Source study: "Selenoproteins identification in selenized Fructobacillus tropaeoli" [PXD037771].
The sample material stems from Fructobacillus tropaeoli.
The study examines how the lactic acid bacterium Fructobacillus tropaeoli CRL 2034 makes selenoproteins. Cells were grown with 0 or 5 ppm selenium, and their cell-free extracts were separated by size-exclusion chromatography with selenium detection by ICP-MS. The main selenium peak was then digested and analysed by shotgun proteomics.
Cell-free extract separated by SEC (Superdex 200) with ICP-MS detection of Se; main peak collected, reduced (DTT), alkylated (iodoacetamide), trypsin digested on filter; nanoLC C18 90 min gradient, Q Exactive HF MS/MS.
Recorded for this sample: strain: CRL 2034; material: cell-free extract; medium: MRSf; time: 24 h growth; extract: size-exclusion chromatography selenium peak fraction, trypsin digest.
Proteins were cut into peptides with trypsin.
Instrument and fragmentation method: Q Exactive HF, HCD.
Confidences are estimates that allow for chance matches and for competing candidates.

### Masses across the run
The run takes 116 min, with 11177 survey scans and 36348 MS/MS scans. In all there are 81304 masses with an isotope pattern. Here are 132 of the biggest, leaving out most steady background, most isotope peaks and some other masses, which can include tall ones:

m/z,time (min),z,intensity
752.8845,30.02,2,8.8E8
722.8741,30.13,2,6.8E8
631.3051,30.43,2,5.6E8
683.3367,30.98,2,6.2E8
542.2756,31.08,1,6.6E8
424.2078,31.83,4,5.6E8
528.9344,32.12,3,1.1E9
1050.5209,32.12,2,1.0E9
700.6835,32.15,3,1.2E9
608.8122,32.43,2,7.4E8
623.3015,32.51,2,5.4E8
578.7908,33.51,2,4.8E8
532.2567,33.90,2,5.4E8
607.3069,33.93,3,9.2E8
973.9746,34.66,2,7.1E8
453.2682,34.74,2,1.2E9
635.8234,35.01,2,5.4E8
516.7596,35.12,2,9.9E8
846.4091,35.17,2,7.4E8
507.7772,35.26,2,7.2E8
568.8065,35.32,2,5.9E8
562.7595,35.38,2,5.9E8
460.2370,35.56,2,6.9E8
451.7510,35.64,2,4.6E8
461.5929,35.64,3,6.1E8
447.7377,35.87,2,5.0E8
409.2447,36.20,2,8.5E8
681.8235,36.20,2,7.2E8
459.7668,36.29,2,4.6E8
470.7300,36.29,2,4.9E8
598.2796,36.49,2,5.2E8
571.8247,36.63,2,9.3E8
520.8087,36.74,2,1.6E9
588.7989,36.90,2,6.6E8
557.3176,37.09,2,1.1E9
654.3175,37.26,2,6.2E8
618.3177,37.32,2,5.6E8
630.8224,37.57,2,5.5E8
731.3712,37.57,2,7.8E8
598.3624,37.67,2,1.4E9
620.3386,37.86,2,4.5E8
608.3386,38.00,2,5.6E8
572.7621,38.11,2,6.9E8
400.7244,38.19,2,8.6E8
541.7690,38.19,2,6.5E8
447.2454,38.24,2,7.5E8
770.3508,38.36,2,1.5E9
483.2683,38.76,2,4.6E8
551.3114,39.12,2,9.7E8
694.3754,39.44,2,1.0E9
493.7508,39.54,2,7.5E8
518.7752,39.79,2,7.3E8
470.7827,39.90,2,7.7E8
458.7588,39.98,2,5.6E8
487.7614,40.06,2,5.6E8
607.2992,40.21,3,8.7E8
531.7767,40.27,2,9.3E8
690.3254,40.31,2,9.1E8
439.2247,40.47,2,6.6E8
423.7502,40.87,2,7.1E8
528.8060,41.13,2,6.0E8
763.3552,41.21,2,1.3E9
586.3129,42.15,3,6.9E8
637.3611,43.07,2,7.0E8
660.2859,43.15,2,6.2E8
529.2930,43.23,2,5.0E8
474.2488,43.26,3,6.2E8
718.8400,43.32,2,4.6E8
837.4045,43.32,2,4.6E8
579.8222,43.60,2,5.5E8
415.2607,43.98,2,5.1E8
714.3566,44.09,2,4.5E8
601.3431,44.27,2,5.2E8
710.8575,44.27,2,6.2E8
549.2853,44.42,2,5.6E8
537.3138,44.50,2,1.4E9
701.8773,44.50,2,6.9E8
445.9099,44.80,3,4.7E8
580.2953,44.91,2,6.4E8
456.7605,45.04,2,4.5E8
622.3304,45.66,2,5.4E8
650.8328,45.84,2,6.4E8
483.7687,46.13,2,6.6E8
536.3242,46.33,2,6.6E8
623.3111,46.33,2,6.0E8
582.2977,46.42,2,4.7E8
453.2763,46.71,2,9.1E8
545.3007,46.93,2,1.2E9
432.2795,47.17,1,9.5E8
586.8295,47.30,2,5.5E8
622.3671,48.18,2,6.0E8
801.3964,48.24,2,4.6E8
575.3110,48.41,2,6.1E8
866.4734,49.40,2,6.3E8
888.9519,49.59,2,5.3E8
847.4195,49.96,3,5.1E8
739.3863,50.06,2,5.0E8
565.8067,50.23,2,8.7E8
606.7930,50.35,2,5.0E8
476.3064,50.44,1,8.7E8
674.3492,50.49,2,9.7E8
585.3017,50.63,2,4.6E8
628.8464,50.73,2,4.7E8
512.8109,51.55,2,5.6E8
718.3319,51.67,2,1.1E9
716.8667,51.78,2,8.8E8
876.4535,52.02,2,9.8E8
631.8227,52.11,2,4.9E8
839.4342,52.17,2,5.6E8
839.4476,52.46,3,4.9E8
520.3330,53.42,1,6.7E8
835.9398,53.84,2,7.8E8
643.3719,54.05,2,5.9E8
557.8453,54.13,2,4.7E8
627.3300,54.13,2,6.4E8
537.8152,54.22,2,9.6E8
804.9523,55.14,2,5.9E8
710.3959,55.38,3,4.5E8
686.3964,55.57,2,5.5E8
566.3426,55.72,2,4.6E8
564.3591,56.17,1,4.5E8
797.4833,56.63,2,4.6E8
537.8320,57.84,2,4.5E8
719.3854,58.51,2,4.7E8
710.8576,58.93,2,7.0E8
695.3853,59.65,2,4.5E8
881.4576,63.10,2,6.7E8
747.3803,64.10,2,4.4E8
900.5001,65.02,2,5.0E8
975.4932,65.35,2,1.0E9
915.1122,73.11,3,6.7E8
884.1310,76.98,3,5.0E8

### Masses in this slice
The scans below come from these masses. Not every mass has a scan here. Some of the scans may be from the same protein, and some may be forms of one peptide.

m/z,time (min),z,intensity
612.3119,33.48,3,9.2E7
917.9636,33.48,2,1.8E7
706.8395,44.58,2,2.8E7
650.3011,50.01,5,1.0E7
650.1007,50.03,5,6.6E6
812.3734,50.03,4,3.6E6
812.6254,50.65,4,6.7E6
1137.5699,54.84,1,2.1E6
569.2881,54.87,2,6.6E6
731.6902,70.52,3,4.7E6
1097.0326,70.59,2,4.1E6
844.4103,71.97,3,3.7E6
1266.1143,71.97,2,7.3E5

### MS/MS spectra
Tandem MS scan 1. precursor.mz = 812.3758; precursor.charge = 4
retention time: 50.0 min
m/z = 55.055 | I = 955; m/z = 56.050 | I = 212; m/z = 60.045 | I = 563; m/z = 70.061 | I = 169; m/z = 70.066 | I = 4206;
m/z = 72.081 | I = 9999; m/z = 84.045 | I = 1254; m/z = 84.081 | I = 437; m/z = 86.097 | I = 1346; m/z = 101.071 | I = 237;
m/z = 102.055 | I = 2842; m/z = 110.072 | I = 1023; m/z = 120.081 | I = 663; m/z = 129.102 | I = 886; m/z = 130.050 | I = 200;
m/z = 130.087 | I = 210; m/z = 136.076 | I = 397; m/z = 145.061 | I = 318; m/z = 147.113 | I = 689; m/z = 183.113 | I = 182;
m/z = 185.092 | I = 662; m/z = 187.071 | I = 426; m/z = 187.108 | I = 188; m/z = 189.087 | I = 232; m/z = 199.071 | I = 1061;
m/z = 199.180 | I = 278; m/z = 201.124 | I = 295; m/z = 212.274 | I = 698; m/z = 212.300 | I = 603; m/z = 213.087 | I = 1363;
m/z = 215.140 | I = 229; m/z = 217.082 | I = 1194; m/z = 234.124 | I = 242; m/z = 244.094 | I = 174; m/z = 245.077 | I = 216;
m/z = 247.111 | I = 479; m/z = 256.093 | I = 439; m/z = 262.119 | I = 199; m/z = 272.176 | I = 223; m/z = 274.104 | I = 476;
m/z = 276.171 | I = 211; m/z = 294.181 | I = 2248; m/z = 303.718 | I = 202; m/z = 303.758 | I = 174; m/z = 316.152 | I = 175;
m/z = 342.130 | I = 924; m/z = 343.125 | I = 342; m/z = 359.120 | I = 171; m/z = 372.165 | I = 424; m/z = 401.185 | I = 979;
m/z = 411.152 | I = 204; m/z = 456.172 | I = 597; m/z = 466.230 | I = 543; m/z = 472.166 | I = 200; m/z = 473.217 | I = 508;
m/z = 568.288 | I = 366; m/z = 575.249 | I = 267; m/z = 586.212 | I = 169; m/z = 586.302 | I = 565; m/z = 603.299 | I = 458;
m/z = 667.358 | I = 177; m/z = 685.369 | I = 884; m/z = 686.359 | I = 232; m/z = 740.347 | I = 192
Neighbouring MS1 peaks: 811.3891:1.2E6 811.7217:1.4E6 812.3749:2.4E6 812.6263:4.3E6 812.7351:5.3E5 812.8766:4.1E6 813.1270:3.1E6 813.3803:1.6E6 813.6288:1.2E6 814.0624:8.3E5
Best candidate: AYHTLVSGESEVPDENFSSPFAAAHHGDFK (prob. 0.90)
Fragment ions: 60.045 (immonium S); 70.066 (immonium P); 72.081 (immonium V); 84.045 (immonium E-H2O); 84.081 (immonium K-NH3); 86.097 (immonium L/I); 102.055 (immonium E); 110.072 (immonium H); 120.081 (immonium F); 129.102 (y1-H2O); 130.087 (y1-NH3); 136.076 (immonium Y); 145.061 (internal SG); 147.113 (y1); 185.092 (internal SP); 187.071 (internal GE); 187.108 (internal VS); 189.087 (internal ES-CO); 199.071 (internal ES-H2O); 213.087 (internal PD); 215.140 (internal TL); 217.082 (internal ES); 234.124 (internal NF-CO); 244.094 (internal EN); 245.077 (internal DE); 256.093 (internal SGE-H2O); 262.119 (internal NF); 274.104 (internal SGE); 276.171 (y2-H2O); 294.181 (y2); 316.152 (internal SEV); 342.130 (internal PDE); 359.120 (internal DEN); 372.165 (b3); 456.172 (internal PDEN); 466.230 (y4); 473.217 (b4); 568.288 (b5-H2O); 586.302 (b5); 603.299 (y5); 667.358 (b6-H2O); 685.369 (b6); 740.347 (y6)

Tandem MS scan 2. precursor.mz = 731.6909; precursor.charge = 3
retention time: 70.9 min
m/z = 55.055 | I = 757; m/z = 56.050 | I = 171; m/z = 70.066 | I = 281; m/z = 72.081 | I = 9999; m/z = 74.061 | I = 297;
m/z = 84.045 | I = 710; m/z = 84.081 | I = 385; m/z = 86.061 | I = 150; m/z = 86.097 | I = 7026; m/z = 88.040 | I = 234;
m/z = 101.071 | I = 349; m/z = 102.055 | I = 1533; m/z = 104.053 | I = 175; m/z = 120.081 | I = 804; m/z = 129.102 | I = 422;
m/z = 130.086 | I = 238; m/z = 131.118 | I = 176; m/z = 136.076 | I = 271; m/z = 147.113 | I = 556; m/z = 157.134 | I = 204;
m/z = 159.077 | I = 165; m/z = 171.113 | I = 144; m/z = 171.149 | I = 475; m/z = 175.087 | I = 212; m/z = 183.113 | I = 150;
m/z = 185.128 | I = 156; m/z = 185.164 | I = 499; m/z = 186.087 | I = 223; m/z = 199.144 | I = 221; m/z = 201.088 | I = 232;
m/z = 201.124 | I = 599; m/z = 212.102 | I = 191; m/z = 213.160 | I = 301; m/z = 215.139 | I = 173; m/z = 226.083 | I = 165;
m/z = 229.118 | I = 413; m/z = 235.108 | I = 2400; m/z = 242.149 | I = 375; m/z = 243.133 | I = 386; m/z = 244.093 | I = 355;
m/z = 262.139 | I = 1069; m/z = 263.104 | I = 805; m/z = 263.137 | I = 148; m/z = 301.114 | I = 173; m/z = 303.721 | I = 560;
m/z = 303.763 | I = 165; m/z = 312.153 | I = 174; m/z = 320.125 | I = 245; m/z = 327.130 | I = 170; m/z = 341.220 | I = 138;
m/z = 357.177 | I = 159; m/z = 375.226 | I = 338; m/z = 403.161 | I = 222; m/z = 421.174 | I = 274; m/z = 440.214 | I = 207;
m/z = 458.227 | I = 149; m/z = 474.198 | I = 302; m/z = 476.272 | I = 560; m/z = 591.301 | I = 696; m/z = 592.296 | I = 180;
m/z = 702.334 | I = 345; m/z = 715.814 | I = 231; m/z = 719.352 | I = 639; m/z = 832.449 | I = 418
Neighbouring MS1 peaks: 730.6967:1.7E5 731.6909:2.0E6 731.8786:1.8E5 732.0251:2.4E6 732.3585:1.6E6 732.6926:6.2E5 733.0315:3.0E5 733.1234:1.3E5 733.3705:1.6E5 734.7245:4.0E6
Best candidate: DFGTAENADLEVVLQDTIDK (prob. 0.99)
Fragment ions: 72.081 (immonium V); 74.061 (y1++); 84.045 (immonium E-H2O); 84.081 (immonium K-NH3); 86.097 (immonium L/I); 88.040 (a1); 101.071 (immonium Q); 102.055 (immonium E); 120.081 (immonium F); 129.102 (y1-H2O); 130.086 (y1-NH3); 147.113 (y1); 159.077 (internal GT); 171.149 (internal VV-CO); 185.164 (internal VL-CO); 186.087 (internal NA); 199.144 (internal VV); 201.088 (internal AE); 201.124 (internal DL-CO); 213.160 (internal VL); 215.139 (internal TI); 226.083 (internal EN-H2O); 229.118 (internal DL); 235.108 (a2); 242.149 (internal LQ); 243.133 (internal LE); 244.093 (internal EN); 262.139 (y2); 263.104 (b2); 301.114 (internal NAD); 320.125 (b3); 341.220 (internal VLQ); 357.177 (internal LQD); 375.226 (y3); 403.161 (b4-H2O); 421.174 (b4); 458.227 (internal LQDT); 474.198 (b5-H2O); 476.272 (y4); 591.301 (y5); 702.334 (y6-NH3); 719.352 (y6); 832.449 (y7)

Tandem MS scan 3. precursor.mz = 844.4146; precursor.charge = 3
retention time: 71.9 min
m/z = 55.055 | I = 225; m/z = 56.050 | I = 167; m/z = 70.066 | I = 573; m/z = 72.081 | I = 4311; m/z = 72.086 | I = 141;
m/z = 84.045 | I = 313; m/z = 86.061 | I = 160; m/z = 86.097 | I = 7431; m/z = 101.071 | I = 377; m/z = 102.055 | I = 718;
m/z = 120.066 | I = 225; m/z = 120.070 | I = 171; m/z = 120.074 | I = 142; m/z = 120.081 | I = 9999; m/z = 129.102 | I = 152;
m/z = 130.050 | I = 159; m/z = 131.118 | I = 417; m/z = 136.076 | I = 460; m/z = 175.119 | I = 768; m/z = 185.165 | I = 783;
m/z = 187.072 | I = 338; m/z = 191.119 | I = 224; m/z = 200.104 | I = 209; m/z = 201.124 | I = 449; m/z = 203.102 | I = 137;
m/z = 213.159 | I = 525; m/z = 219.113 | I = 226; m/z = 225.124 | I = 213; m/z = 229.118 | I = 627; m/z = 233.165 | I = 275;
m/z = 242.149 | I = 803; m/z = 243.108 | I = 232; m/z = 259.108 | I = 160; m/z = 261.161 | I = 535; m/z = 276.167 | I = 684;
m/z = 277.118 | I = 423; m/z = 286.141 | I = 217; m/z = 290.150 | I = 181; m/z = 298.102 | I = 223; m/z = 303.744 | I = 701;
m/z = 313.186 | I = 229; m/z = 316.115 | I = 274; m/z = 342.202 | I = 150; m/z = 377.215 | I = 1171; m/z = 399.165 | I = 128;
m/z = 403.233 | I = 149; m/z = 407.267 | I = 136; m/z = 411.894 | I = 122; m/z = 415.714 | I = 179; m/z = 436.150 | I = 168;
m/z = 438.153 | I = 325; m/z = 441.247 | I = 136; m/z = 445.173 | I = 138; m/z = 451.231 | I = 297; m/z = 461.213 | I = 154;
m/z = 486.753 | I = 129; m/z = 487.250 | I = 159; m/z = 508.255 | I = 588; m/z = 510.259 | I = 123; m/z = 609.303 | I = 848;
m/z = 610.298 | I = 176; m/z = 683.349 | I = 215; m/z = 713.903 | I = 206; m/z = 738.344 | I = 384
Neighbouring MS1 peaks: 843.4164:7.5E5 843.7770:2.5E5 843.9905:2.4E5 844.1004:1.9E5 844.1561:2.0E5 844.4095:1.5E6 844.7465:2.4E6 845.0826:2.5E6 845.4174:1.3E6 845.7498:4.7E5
Best candidate: LQAQNQFAAFLVEGEFETMTTR (prob. 0.90)
Fragment ions: 72.081 (immonium V); 84.045 (immonium E-H2O); 86.097 (immonium L/I); 101.071 (immonium Q); 102.055 (immonium E); 120.081 (immonium F); 175.119 (y1); 185.165 (internal LV-CO); 187.072 (internal EG); 191.119 (internal FA-CO); 200.104 (internal QA); 201.124 (internal VE-CO); 203.102 (internal TT); 213.159 (internal LV); 219.113 (internal FA); 225.124 (b2-NH3); 229.118 (internal VE); 233.165 (internal FL-CO); 242.149 (b2); 243.108 (internal QN); 259.108 (internal EF-H2O); 261.161 (internal FL); 276.167 (y2); 277.118 (internal EF); 286.141 (internal VEG); 290.150 (internal FAA); 298.102 (internal EGE-H2O); 313.186 (b3); 316.115 (internal EGE); 342.202 (internal LVE); 377.215 (y3); 403.233 (internal AAFL); 441.247 (b4); 461.213 (internal NQFA); 508.255 (y4); 609.303 (y5); 683.349 (b6); 738.344 (y6)

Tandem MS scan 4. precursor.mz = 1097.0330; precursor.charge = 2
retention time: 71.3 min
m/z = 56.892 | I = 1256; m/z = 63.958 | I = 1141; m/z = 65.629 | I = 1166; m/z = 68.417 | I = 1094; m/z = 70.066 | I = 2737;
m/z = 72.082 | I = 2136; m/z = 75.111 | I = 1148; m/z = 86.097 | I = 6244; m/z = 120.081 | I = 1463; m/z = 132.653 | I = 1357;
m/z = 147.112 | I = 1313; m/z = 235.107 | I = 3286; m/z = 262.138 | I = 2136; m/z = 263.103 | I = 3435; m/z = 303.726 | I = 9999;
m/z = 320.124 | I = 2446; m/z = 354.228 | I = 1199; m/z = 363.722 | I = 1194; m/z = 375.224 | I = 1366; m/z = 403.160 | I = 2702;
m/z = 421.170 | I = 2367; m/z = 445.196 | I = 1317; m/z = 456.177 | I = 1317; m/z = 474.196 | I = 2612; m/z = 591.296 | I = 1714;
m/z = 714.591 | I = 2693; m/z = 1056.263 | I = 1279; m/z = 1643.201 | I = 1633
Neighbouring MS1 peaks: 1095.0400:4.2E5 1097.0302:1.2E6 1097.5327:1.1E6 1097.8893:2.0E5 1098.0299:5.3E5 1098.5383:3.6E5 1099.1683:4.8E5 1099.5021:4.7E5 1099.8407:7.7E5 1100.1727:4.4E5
Same neutral mass as scan 2, at another charge and at about the same time. Recurring here: that scan's b2, b3, b4, y1, y2, y3 and y5.
Best candidate: DFGTAENADLEVVLQDTIDK (prob. 0.90)
Fragment ions: 72.082 (immonium V); 86.097 (immonium L/I); 120.081 (immonium F); 147.112 (y1); 235.107 (a2); 262.138 (y2); 263.103 (b2); 320.124 (b3); 375.224 (y3); 403.160 (b4-H2O); 421.170 (b4); 474.196 (b5-H2O); 591.296 (y5)

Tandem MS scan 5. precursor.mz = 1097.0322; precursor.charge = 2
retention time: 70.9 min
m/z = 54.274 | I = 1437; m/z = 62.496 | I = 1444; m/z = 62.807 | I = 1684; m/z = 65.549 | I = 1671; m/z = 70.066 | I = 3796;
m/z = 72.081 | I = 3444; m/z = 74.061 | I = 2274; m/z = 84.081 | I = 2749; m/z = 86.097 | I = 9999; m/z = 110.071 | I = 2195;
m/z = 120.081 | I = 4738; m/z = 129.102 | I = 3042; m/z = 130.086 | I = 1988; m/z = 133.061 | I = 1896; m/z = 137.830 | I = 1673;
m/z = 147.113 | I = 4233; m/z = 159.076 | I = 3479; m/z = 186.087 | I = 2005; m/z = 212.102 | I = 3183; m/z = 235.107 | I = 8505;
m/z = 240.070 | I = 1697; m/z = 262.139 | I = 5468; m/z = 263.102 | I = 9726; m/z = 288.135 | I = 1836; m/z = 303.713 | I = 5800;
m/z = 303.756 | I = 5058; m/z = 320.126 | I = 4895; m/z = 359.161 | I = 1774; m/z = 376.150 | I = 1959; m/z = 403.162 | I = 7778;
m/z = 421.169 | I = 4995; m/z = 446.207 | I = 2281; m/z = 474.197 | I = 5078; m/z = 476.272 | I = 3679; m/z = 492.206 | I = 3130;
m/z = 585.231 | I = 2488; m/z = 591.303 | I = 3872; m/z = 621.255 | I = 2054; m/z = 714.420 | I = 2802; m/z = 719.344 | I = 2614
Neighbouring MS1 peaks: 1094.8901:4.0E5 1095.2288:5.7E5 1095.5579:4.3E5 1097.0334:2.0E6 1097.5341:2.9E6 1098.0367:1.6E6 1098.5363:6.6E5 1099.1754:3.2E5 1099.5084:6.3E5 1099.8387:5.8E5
Same neutral mass as scan 2, at another charge and at about the same time. Recurring here: scan 2's b2, b3, b4, y1, y2, y4, y5 and y6.
Best candidate: DFGTAENADLEVVLQDTIDK (prob. 0.99)
Fragment ions: 72.081 (immonium V); 74.061 (immonium T); 84.081 (immonium K-NH3); 86.097 (immonium L/I); 120.081 (immonium F); 129.102 (y1-H2O); 130.086 (y1-NH3); 147.113 (y1); 159.076 (internal GT); 186.087 (internal NA); 235.107 (a2); 262.139 (y2); 263.102 (b2); 320.126 (b3); 403.162 (b4-H2O); 421.169 (b4); 474.197 (b5-H2O); 476.272 (y4); 492.206 (b5); 591.303 (y5); 621.255 (b6); 719.344 (y6)

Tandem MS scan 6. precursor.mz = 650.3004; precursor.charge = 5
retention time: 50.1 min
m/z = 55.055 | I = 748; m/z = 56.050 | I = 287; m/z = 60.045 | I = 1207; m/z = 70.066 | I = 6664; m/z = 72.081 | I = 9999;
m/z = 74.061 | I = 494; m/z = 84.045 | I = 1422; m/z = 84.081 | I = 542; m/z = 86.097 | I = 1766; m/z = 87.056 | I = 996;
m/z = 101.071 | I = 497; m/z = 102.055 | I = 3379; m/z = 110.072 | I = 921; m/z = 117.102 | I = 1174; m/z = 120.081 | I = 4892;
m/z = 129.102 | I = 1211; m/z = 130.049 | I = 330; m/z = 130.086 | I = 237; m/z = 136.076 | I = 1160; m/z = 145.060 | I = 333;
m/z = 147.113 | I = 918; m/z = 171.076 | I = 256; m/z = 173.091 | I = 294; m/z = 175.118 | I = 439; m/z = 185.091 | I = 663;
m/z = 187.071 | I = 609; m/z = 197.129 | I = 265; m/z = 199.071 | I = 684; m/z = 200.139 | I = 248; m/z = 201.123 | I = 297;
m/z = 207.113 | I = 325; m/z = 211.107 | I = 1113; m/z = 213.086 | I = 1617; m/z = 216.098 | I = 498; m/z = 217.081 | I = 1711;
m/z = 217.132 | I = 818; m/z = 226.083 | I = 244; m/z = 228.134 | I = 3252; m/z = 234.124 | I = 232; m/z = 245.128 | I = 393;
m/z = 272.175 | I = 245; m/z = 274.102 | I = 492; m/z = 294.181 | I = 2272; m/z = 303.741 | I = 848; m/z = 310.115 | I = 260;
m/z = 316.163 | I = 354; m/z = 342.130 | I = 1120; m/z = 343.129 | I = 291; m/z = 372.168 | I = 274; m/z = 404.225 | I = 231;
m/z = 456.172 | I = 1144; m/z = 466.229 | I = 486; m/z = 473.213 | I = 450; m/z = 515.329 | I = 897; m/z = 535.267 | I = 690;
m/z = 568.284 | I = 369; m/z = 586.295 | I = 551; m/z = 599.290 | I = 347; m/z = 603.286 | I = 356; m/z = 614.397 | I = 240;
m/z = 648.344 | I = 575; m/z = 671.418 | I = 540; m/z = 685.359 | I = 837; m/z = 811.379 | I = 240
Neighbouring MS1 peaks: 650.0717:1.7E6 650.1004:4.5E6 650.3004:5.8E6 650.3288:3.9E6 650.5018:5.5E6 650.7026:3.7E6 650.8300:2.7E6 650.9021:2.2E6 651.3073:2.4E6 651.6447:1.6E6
Best candidate: AYHTLVSGESEVPDENFSSPFAAAHHGDFK picked at isotope +1 (prob. 0.75); AYHTLVSGESEVPDEN[+0.9840]FSSPFAAAHHGDFK (prob. 0.10)
The extra dalton could be deamidation or an isotope peak.
Fragment ions, assuming the first: 60.045 (immonium S); 70.066 (immonium P); 72.081 (immonium V); 74.061 (y1++); 84.045 (immonium E-H2O); 84.081 (immonium K-NH3); 86.097 (immonium L/I); 87.056 (immonium N); 102.055 (immonium E); 110.072 (immonium H); 120.081 (immonium F); 129.102 (y1-H2O); 130.086 (y1-NH3); 136.076 (immonium Y); 145.060 (internal SG); 147.113 (y1); 185.091 (internal SP); 187.071 (internal GE); 197.129 (internal VP); 199.071 (internal ES-H2O); 207.113 (a2); 213.086 (internal PD); 217.081 (internal ES); 217.132 (internal PF-CO); 245.128 (internal PF); 274.102 (internal SGE); 294.181 (y2); 310.115 (internal HGD); 316.163 (internal PFA); 342.130 (internal PDE); 372.168 (b3); 456.172 (internal PDEN); 466.229 (y4); 473.213 (b4); 568.284 (b5-H2O); 586.295 (b5); 599.290 (y11++); 603.286 (y5); 685.359 (b6); 811.379 (y7)

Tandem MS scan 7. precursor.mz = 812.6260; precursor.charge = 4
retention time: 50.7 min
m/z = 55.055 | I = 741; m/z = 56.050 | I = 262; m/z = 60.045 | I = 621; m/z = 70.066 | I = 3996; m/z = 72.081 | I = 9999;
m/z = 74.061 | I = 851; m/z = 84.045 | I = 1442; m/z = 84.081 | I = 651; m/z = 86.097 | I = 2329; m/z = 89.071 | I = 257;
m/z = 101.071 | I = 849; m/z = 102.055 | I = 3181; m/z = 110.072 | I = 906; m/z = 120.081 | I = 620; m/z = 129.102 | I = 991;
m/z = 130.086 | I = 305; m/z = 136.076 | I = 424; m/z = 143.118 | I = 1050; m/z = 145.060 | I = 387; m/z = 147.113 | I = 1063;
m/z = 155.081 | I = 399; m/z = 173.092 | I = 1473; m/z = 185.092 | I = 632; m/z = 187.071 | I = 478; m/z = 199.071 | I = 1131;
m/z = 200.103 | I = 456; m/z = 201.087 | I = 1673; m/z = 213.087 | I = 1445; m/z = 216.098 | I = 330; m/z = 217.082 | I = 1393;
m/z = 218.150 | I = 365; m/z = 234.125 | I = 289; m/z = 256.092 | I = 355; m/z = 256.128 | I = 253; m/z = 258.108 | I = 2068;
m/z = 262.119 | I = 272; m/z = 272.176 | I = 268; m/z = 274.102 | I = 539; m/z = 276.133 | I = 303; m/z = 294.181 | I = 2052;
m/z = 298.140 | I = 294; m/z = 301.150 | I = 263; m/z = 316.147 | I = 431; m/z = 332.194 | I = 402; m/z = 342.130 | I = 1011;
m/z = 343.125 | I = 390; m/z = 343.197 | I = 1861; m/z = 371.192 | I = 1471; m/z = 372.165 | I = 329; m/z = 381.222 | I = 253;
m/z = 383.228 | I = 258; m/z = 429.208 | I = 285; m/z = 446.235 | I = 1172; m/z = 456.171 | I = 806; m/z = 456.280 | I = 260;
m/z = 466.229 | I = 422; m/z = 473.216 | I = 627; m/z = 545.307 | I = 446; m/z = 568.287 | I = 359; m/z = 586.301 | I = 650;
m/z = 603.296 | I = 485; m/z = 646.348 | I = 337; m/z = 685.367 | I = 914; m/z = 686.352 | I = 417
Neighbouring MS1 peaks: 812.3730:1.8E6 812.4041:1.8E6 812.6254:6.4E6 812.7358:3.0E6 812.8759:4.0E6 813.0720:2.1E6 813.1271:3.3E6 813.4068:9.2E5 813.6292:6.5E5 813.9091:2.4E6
Best candidate: AYHTLVSGESEVPDENFSSPFAAAHHGDFK picked at isotope +1 (prob. 0.90)
Fragment ions: 60.045 (immonium S); 70.066 (immonium P); 72.081 (immonium V); 74.061 (y1++); 84.045 (immonium E-H2O); 84.081 (immonium K-NH3); 86.097 (immonium L/I); 102.055 (immonium E); 110.072 (immonium H); 120.081 (immonium F); 129.102 (y1-H2O); 130.086 (y1-NH3); 136.076 (immonium Y); 145.060 (internal SG); 147.113 (y1); 185.092 (internal SP); 187.071 (internal GE); 199.071 (internal ES-H2O); 213.087 (internal PD); 217.082 (internal ES); 234.125 (internal NF-CO); 256.092 (internal SGE-H2O); 262.119 (internal NF); 274.102 (internal SGE); 294.181 (y2); 342.130 (internal PDE); 372.165 (b3); 456.171 (internal PDEN); 466.229 (y4); 473.216 (b4); 568.287 (b5-H2O); 586.301 (b5); 603.296 (y5); 685.367 (b6)

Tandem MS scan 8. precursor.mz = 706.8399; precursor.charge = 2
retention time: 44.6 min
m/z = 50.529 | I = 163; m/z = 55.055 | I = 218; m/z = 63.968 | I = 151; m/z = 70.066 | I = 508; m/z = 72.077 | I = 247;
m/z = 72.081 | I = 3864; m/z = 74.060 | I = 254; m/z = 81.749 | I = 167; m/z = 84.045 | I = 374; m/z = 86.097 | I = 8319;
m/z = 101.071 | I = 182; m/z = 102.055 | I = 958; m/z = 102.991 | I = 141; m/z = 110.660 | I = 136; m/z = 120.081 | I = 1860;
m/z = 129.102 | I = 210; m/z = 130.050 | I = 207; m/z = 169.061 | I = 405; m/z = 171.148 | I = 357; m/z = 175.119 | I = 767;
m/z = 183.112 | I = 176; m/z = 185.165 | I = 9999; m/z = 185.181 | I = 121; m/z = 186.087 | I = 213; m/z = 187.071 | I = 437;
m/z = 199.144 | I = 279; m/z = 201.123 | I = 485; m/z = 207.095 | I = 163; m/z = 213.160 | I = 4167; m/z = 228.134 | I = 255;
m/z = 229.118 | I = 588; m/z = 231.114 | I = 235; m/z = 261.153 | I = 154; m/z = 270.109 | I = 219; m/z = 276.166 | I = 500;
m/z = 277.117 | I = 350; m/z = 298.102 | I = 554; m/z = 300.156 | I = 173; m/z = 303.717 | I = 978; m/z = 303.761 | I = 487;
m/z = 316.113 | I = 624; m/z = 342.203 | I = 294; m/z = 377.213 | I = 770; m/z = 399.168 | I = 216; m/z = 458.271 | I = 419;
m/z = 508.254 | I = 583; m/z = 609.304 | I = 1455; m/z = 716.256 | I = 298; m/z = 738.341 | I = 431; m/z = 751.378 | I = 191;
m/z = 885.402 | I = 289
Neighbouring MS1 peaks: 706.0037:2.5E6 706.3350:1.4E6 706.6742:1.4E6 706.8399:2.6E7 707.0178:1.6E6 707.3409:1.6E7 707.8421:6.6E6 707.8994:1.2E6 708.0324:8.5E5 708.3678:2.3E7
Compared with scan 3, this peptide measures about 1118.56 Da lighter. Shared peaks include that scan's y1, y2, y3, y4, y5 and y6.
Best candidate: LVEGEFETMTTR (prob. 0.99)
Fragment ions: 72.081 (immonium V); 74.060 (immonium T); 84.045 (immonium E-H2O); 86.097 (immonium L/I); 102.055 (immonium E); 120.081 (immonium F); 169.061 (internal EG-H2O); 175.119 (y1); 185.165 (a2); 187.071 (internal EG); 201.123 (internal VE-CO); 213.160 (b2); 229.118 (internal VE); 276.166 (y2); 277.117 (internal EF); 298.102 (internal EGE-H2O); 316.113 (internal EGE); 342.203 (b3); 377.213 (y3); 508.254 (y4); 609.304 (y5); 738.341 (y6); 885.402 (y7)

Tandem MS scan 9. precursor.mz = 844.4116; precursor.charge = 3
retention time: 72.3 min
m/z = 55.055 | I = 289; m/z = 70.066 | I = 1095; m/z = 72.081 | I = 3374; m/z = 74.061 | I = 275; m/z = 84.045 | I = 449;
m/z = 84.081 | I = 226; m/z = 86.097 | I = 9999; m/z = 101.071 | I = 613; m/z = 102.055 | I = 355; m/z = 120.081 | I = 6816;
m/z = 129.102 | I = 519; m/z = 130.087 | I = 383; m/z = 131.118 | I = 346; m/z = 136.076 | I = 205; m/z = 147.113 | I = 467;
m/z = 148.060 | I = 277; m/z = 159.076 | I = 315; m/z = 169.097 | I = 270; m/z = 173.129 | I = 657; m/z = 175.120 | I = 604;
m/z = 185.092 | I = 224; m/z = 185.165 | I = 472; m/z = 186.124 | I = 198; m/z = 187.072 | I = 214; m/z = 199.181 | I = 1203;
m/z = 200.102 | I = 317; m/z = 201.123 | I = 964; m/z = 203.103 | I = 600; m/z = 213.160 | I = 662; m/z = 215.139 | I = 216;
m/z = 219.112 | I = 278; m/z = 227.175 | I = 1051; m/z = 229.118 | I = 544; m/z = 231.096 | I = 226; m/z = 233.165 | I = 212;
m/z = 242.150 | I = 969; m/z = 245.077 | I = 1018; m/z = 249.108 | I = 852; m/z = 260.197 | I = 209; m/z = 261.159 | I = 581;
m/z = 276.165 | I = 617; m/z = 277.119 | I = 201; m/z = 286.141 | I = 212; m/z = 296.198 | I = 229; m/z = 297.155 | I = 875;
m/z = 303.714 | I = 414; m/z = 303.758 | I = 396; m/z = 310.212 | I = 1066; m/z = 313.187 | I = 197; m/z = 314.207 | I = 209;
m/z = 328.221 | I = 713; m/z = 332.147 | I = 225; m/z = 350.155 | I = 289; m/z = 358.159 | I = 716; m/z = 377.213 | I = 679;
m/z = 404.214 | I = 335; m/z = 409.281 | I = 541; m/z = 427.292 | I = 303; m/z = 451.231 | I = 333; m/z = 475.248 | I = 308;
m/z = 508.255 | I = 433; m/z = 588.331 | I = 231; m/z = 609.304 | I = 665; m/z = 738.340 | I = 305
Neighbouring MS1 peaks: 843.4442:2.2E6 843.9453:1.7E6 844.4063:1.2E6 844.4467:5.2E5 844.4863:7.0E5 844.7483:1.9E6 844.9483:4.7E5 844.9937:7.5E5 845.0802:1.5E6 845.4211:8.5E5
The same precursor as scan 3 and at about the same time. Recurring here: scan 3's b2, b3, y1, y2, y3, y4, y5 and y6.
Best candidate: LQAQNQFAAFLVEGEFETMTTR (prob. 0.90)
Fragment ions: 72.081 (immonium V); 74.061 (immonium T); 84.045 (immonium E-H2O); 86.097 (immonium L/I); 101.071 (immonium Q); 102.055 (immonium E); 120.081 (immonium F); 159.076 (internal EG-CO); 175.120 (y1); 185.092 (internal TT-H2O); 185.165 (internal LV-CO); 187.072 (internal EG); 200.102 (internal QA); 201.123 (internal VE-CO); 203.103 (internal TT); 213.160 (internal LV); 219.112 (internal FA); 229.118 (internal VE); 231.096 (internal ET); 233.165 (internal FL-CO); 242.150 (b2); 261.159 (internal FL); 276.165 (y2); 277.119 (internal EF); 286.141 (internal VEG); 313.187 (b3); 377.213 (y3); 508.255 (y4); 609.304 (y5); 738.340 (y6)

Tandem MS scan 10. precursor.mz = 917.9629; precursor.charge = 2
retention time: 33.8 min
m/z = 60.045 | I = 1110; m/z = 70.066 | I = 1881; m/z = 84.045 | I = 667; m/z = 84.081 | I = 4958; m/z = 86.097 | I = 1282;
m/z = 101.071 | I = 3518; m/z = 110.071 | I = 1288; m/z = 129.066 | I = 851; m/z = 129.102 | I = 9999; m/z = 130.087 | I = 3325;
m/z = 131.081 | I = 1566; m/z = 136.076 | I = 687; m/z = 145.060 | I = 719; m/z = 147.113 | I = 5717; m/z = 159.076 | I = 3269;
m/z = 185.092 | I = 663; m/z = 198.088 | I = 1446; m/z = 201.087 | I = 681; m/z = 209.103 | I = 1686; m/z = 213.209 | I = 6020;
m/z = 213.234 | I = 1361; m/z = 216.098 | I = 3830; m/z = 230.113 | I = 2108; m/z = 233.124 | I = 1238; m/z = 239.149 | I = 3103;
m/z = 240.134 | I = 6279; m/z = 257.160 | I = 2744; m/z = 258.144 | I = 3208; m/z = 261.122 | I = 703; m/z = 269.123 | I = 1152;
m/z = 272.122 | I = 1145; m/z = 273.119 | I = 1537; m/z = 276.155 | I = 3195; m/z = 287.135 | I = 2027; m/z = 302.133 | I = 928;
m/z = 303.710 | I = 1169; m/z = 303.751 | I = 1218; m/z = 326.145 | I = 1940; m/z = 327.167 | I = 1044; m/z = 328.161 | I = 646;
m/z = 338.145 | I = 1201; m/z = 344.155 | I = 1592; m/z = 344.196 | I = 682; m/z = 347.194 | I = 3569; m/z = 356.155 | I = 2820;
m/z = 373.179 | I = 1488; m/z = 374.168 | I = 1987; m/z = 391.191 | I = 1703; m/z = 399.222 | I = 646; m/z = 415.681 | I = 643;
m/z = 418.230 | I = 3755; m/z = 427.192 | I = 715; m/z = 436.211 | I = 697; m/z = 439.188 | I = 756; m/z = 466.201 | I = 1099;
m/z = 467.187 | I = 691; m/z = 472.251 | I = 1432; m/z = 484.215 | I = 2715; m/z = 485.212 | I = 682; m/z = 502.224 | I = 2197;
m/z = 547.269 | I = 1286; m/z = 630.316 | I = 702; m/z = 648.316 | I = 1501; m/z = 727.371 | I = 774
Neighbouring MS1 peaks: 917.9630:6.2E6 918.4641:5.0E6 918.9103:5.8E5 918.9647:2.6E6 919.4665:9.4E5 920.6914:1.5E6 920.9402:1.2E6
Best candidate: SAAGSQKPYPSLTEAAEK (prob. 0.99)
Fragment ions: 60.045 (a1); 70.066 (immonium P); 84.045 (immonium E-H2O); 84.081 (immonium K-NH3); 86.097 (immonium L/I); 101.071 (immonium Q); 129.066 (internal AG); 129.102 (y1-H2O); 130.087 (y1-NH3); 131.081 (a2); 136.076 (immonium Y); 145.060 (internal GS); 147.113 (y1); 159.076 (b2); 185.092 (internal PS); 198.088 (internal SQ-H2O); 201.087 (internal EA); 216.098 (internal SQ); 230.113 (b3); 257.160 (internal QK); 258.144 (y2-H2O); 261.122 (internal PY); 269.123 (b4-H2O); 272.122 (internal EAA); 273.119 (internal GSQ); 276.155 (y2); 287.135 (b4); 302.133 (internal TEA); 344.155 (internal AGSQ); 347.194 (y3); 356.155 (b5-H2O); 374.168 (b5); 399.222 (internal PSLT); 418.230 (y4); 484.215 (b6-H2O); 502.224 (b6); 547.269 (y5); 630.316 (b7); 648.316 (y6); 727.371 (b8)

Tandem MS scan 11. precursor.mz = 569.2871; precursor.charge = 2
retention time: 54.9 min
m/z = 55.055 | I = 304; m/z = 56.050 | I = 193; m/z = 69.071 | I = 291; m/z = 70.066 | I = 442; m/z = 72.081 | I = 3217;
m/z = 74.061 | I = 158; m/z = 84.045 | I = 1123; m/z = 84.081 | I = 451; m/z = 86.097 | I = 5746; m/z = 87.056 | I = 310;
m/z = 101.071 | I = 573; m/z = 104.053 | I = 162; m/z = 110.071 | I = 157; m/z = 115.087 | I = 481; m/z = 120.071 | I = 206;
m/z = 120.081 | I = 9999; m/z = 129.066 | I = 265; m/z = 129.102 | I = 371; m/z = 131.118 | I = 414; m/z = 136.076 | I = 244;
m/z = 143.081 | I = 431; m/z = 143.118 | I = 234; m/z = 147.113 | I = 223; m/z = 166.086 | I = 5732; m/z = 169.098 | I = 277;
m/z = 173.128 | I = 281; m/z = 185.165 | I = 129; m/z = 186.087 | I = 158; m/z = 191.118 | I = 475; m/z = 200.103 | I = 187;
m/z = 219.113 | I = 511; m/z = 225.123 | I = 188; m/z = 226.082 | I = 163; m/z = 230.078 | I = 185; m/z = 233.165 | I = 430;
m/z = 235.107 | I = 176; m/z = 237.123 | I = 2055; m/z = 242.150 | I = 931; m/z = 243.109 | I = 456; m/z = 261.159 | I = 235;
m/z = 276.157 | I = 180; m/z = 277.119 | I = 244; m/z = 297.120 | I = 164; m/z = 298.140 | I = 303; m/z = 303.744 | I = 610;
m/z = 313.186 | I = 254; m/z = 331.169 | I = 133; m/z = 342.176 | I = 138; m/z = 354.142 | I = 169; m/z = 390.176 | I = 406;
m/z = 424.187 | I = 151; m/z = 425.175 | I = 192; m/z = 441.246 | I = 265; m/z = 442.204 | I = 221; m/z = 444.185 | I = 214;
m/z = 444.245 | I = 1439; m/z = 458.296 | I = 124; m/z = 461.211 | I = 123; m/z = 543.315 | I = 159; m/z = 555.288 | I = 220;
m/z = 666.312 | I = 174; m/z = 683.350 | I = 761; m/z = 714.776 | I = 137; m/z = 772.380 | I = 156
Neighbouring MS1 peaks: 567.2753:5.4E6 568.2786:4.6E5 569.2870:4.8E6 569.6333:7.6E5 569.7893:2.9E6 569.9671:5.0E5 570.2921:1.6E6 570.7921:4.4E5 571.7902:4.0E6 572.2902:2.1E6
Against scan 3, this peptide measures about 1393.66 Da lighter. Recurring here: that scan's b2, b3, b4 and b6.
Best candidate: LQAQNQFAAF (prob. 0.99)
Fragment ions: 84.045 (immonium Q-NH3); 86.097 (immonium L/I); 87.056 (immonium N); 101.071 (immonium Q); 115.087 (internal AA-CO); 120.081 (immonium F); 143.081 (internal AA); 166.086 (y1); 200.103 (internal QA); 219.113 (y2-H2O); 225.123 (b2-NH3); 237.123 (y2); 242.150 (b2); 243.109 (internal QN); 313.186 (b3); 390.176 (internal NQF); 441.246 (b4); 442.204 (internal QAQN); 461.211 (internal NQFA); 555.288 (b5); 683.350 (b6)

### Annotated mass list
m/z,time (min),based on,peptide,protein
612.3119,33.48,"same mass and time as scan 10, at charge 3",SAAGSQKPYPSLTEAAEK,Alpha-acetolactate decarboxylase (A0ABN9YLV9)
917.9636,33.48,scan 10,SAAGSQKPYPSLTEAAEK,Alpha-acetolactate decarboxylase (A0ABN9YLV9)
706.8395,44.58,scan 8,LVEGEFETMTTR,Alpha-acetolactate decarboxylase (A0ABN9YLV9)
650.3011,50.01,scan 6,AYHTLVSGESEVPDENFSSPFAAAHHGDFK picked at isotope +1 (uncertain),Alpha-acetolactate decarboxylase (A0ABN9YLV9)
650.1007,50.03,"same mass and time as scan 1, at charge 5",AYHTLVSGESEVPDENFSSPFAAAHHGDFK,Alpha-acetolactate decarboxylase (A0ABN9YLV9)
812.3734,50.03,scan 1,AYHTLVSGESEVPDENFSSPFAAAHHGDFK,Alpha-acetolactate decarboxylase (A0ABN9YLV9)
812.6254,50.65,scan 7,AYHTLVSGESEVPDENFSSPFAAAHHGDFK picked at isotope +1,Alpha-acetolactate decarboxylase (A0ABN9YLV9)
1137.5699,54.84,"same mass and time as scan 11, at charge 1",LQAQNQFAAF,Alpha-acetolactate decarboxylase (A0ABN9YLV9)
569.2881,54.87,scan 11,LQAQNQFAAF,Alpha-acetolactate decarboxylase (A0ABN9YLV9)
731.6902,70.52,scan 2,DFGTAENADLEVVLQDTIDK,Alpha-acetolactate decarboxylase (A0ABN9YLV9)
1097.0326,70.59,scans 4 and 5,DFGTAENADLEVVLQDTIDK,Alpha-acetolactate decarboxylase (A0ABN9YLV9)
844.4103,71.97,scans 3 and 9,LQAQNQFAAFLVEGEFETMTTR,Alpha-acetolactate decarboxylase (A0ABN9YLV9)
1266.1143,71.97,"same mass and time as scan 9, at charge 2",LQAQNQFAAFLVEGEFETMTTR,Alpha-acetolactate decarboxylase (A0ABN9YLV9)

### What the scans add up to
- Scans 1, 2, 3, 4, 5, 6, 7, 8, 9, 10 and 11: 6 peptides of Alpha-acetolactate decarboxylase (R53137_KAKDMLNK_00381, A0ABN9YLV9). These scans cover residues 54-143 of its 236 residues.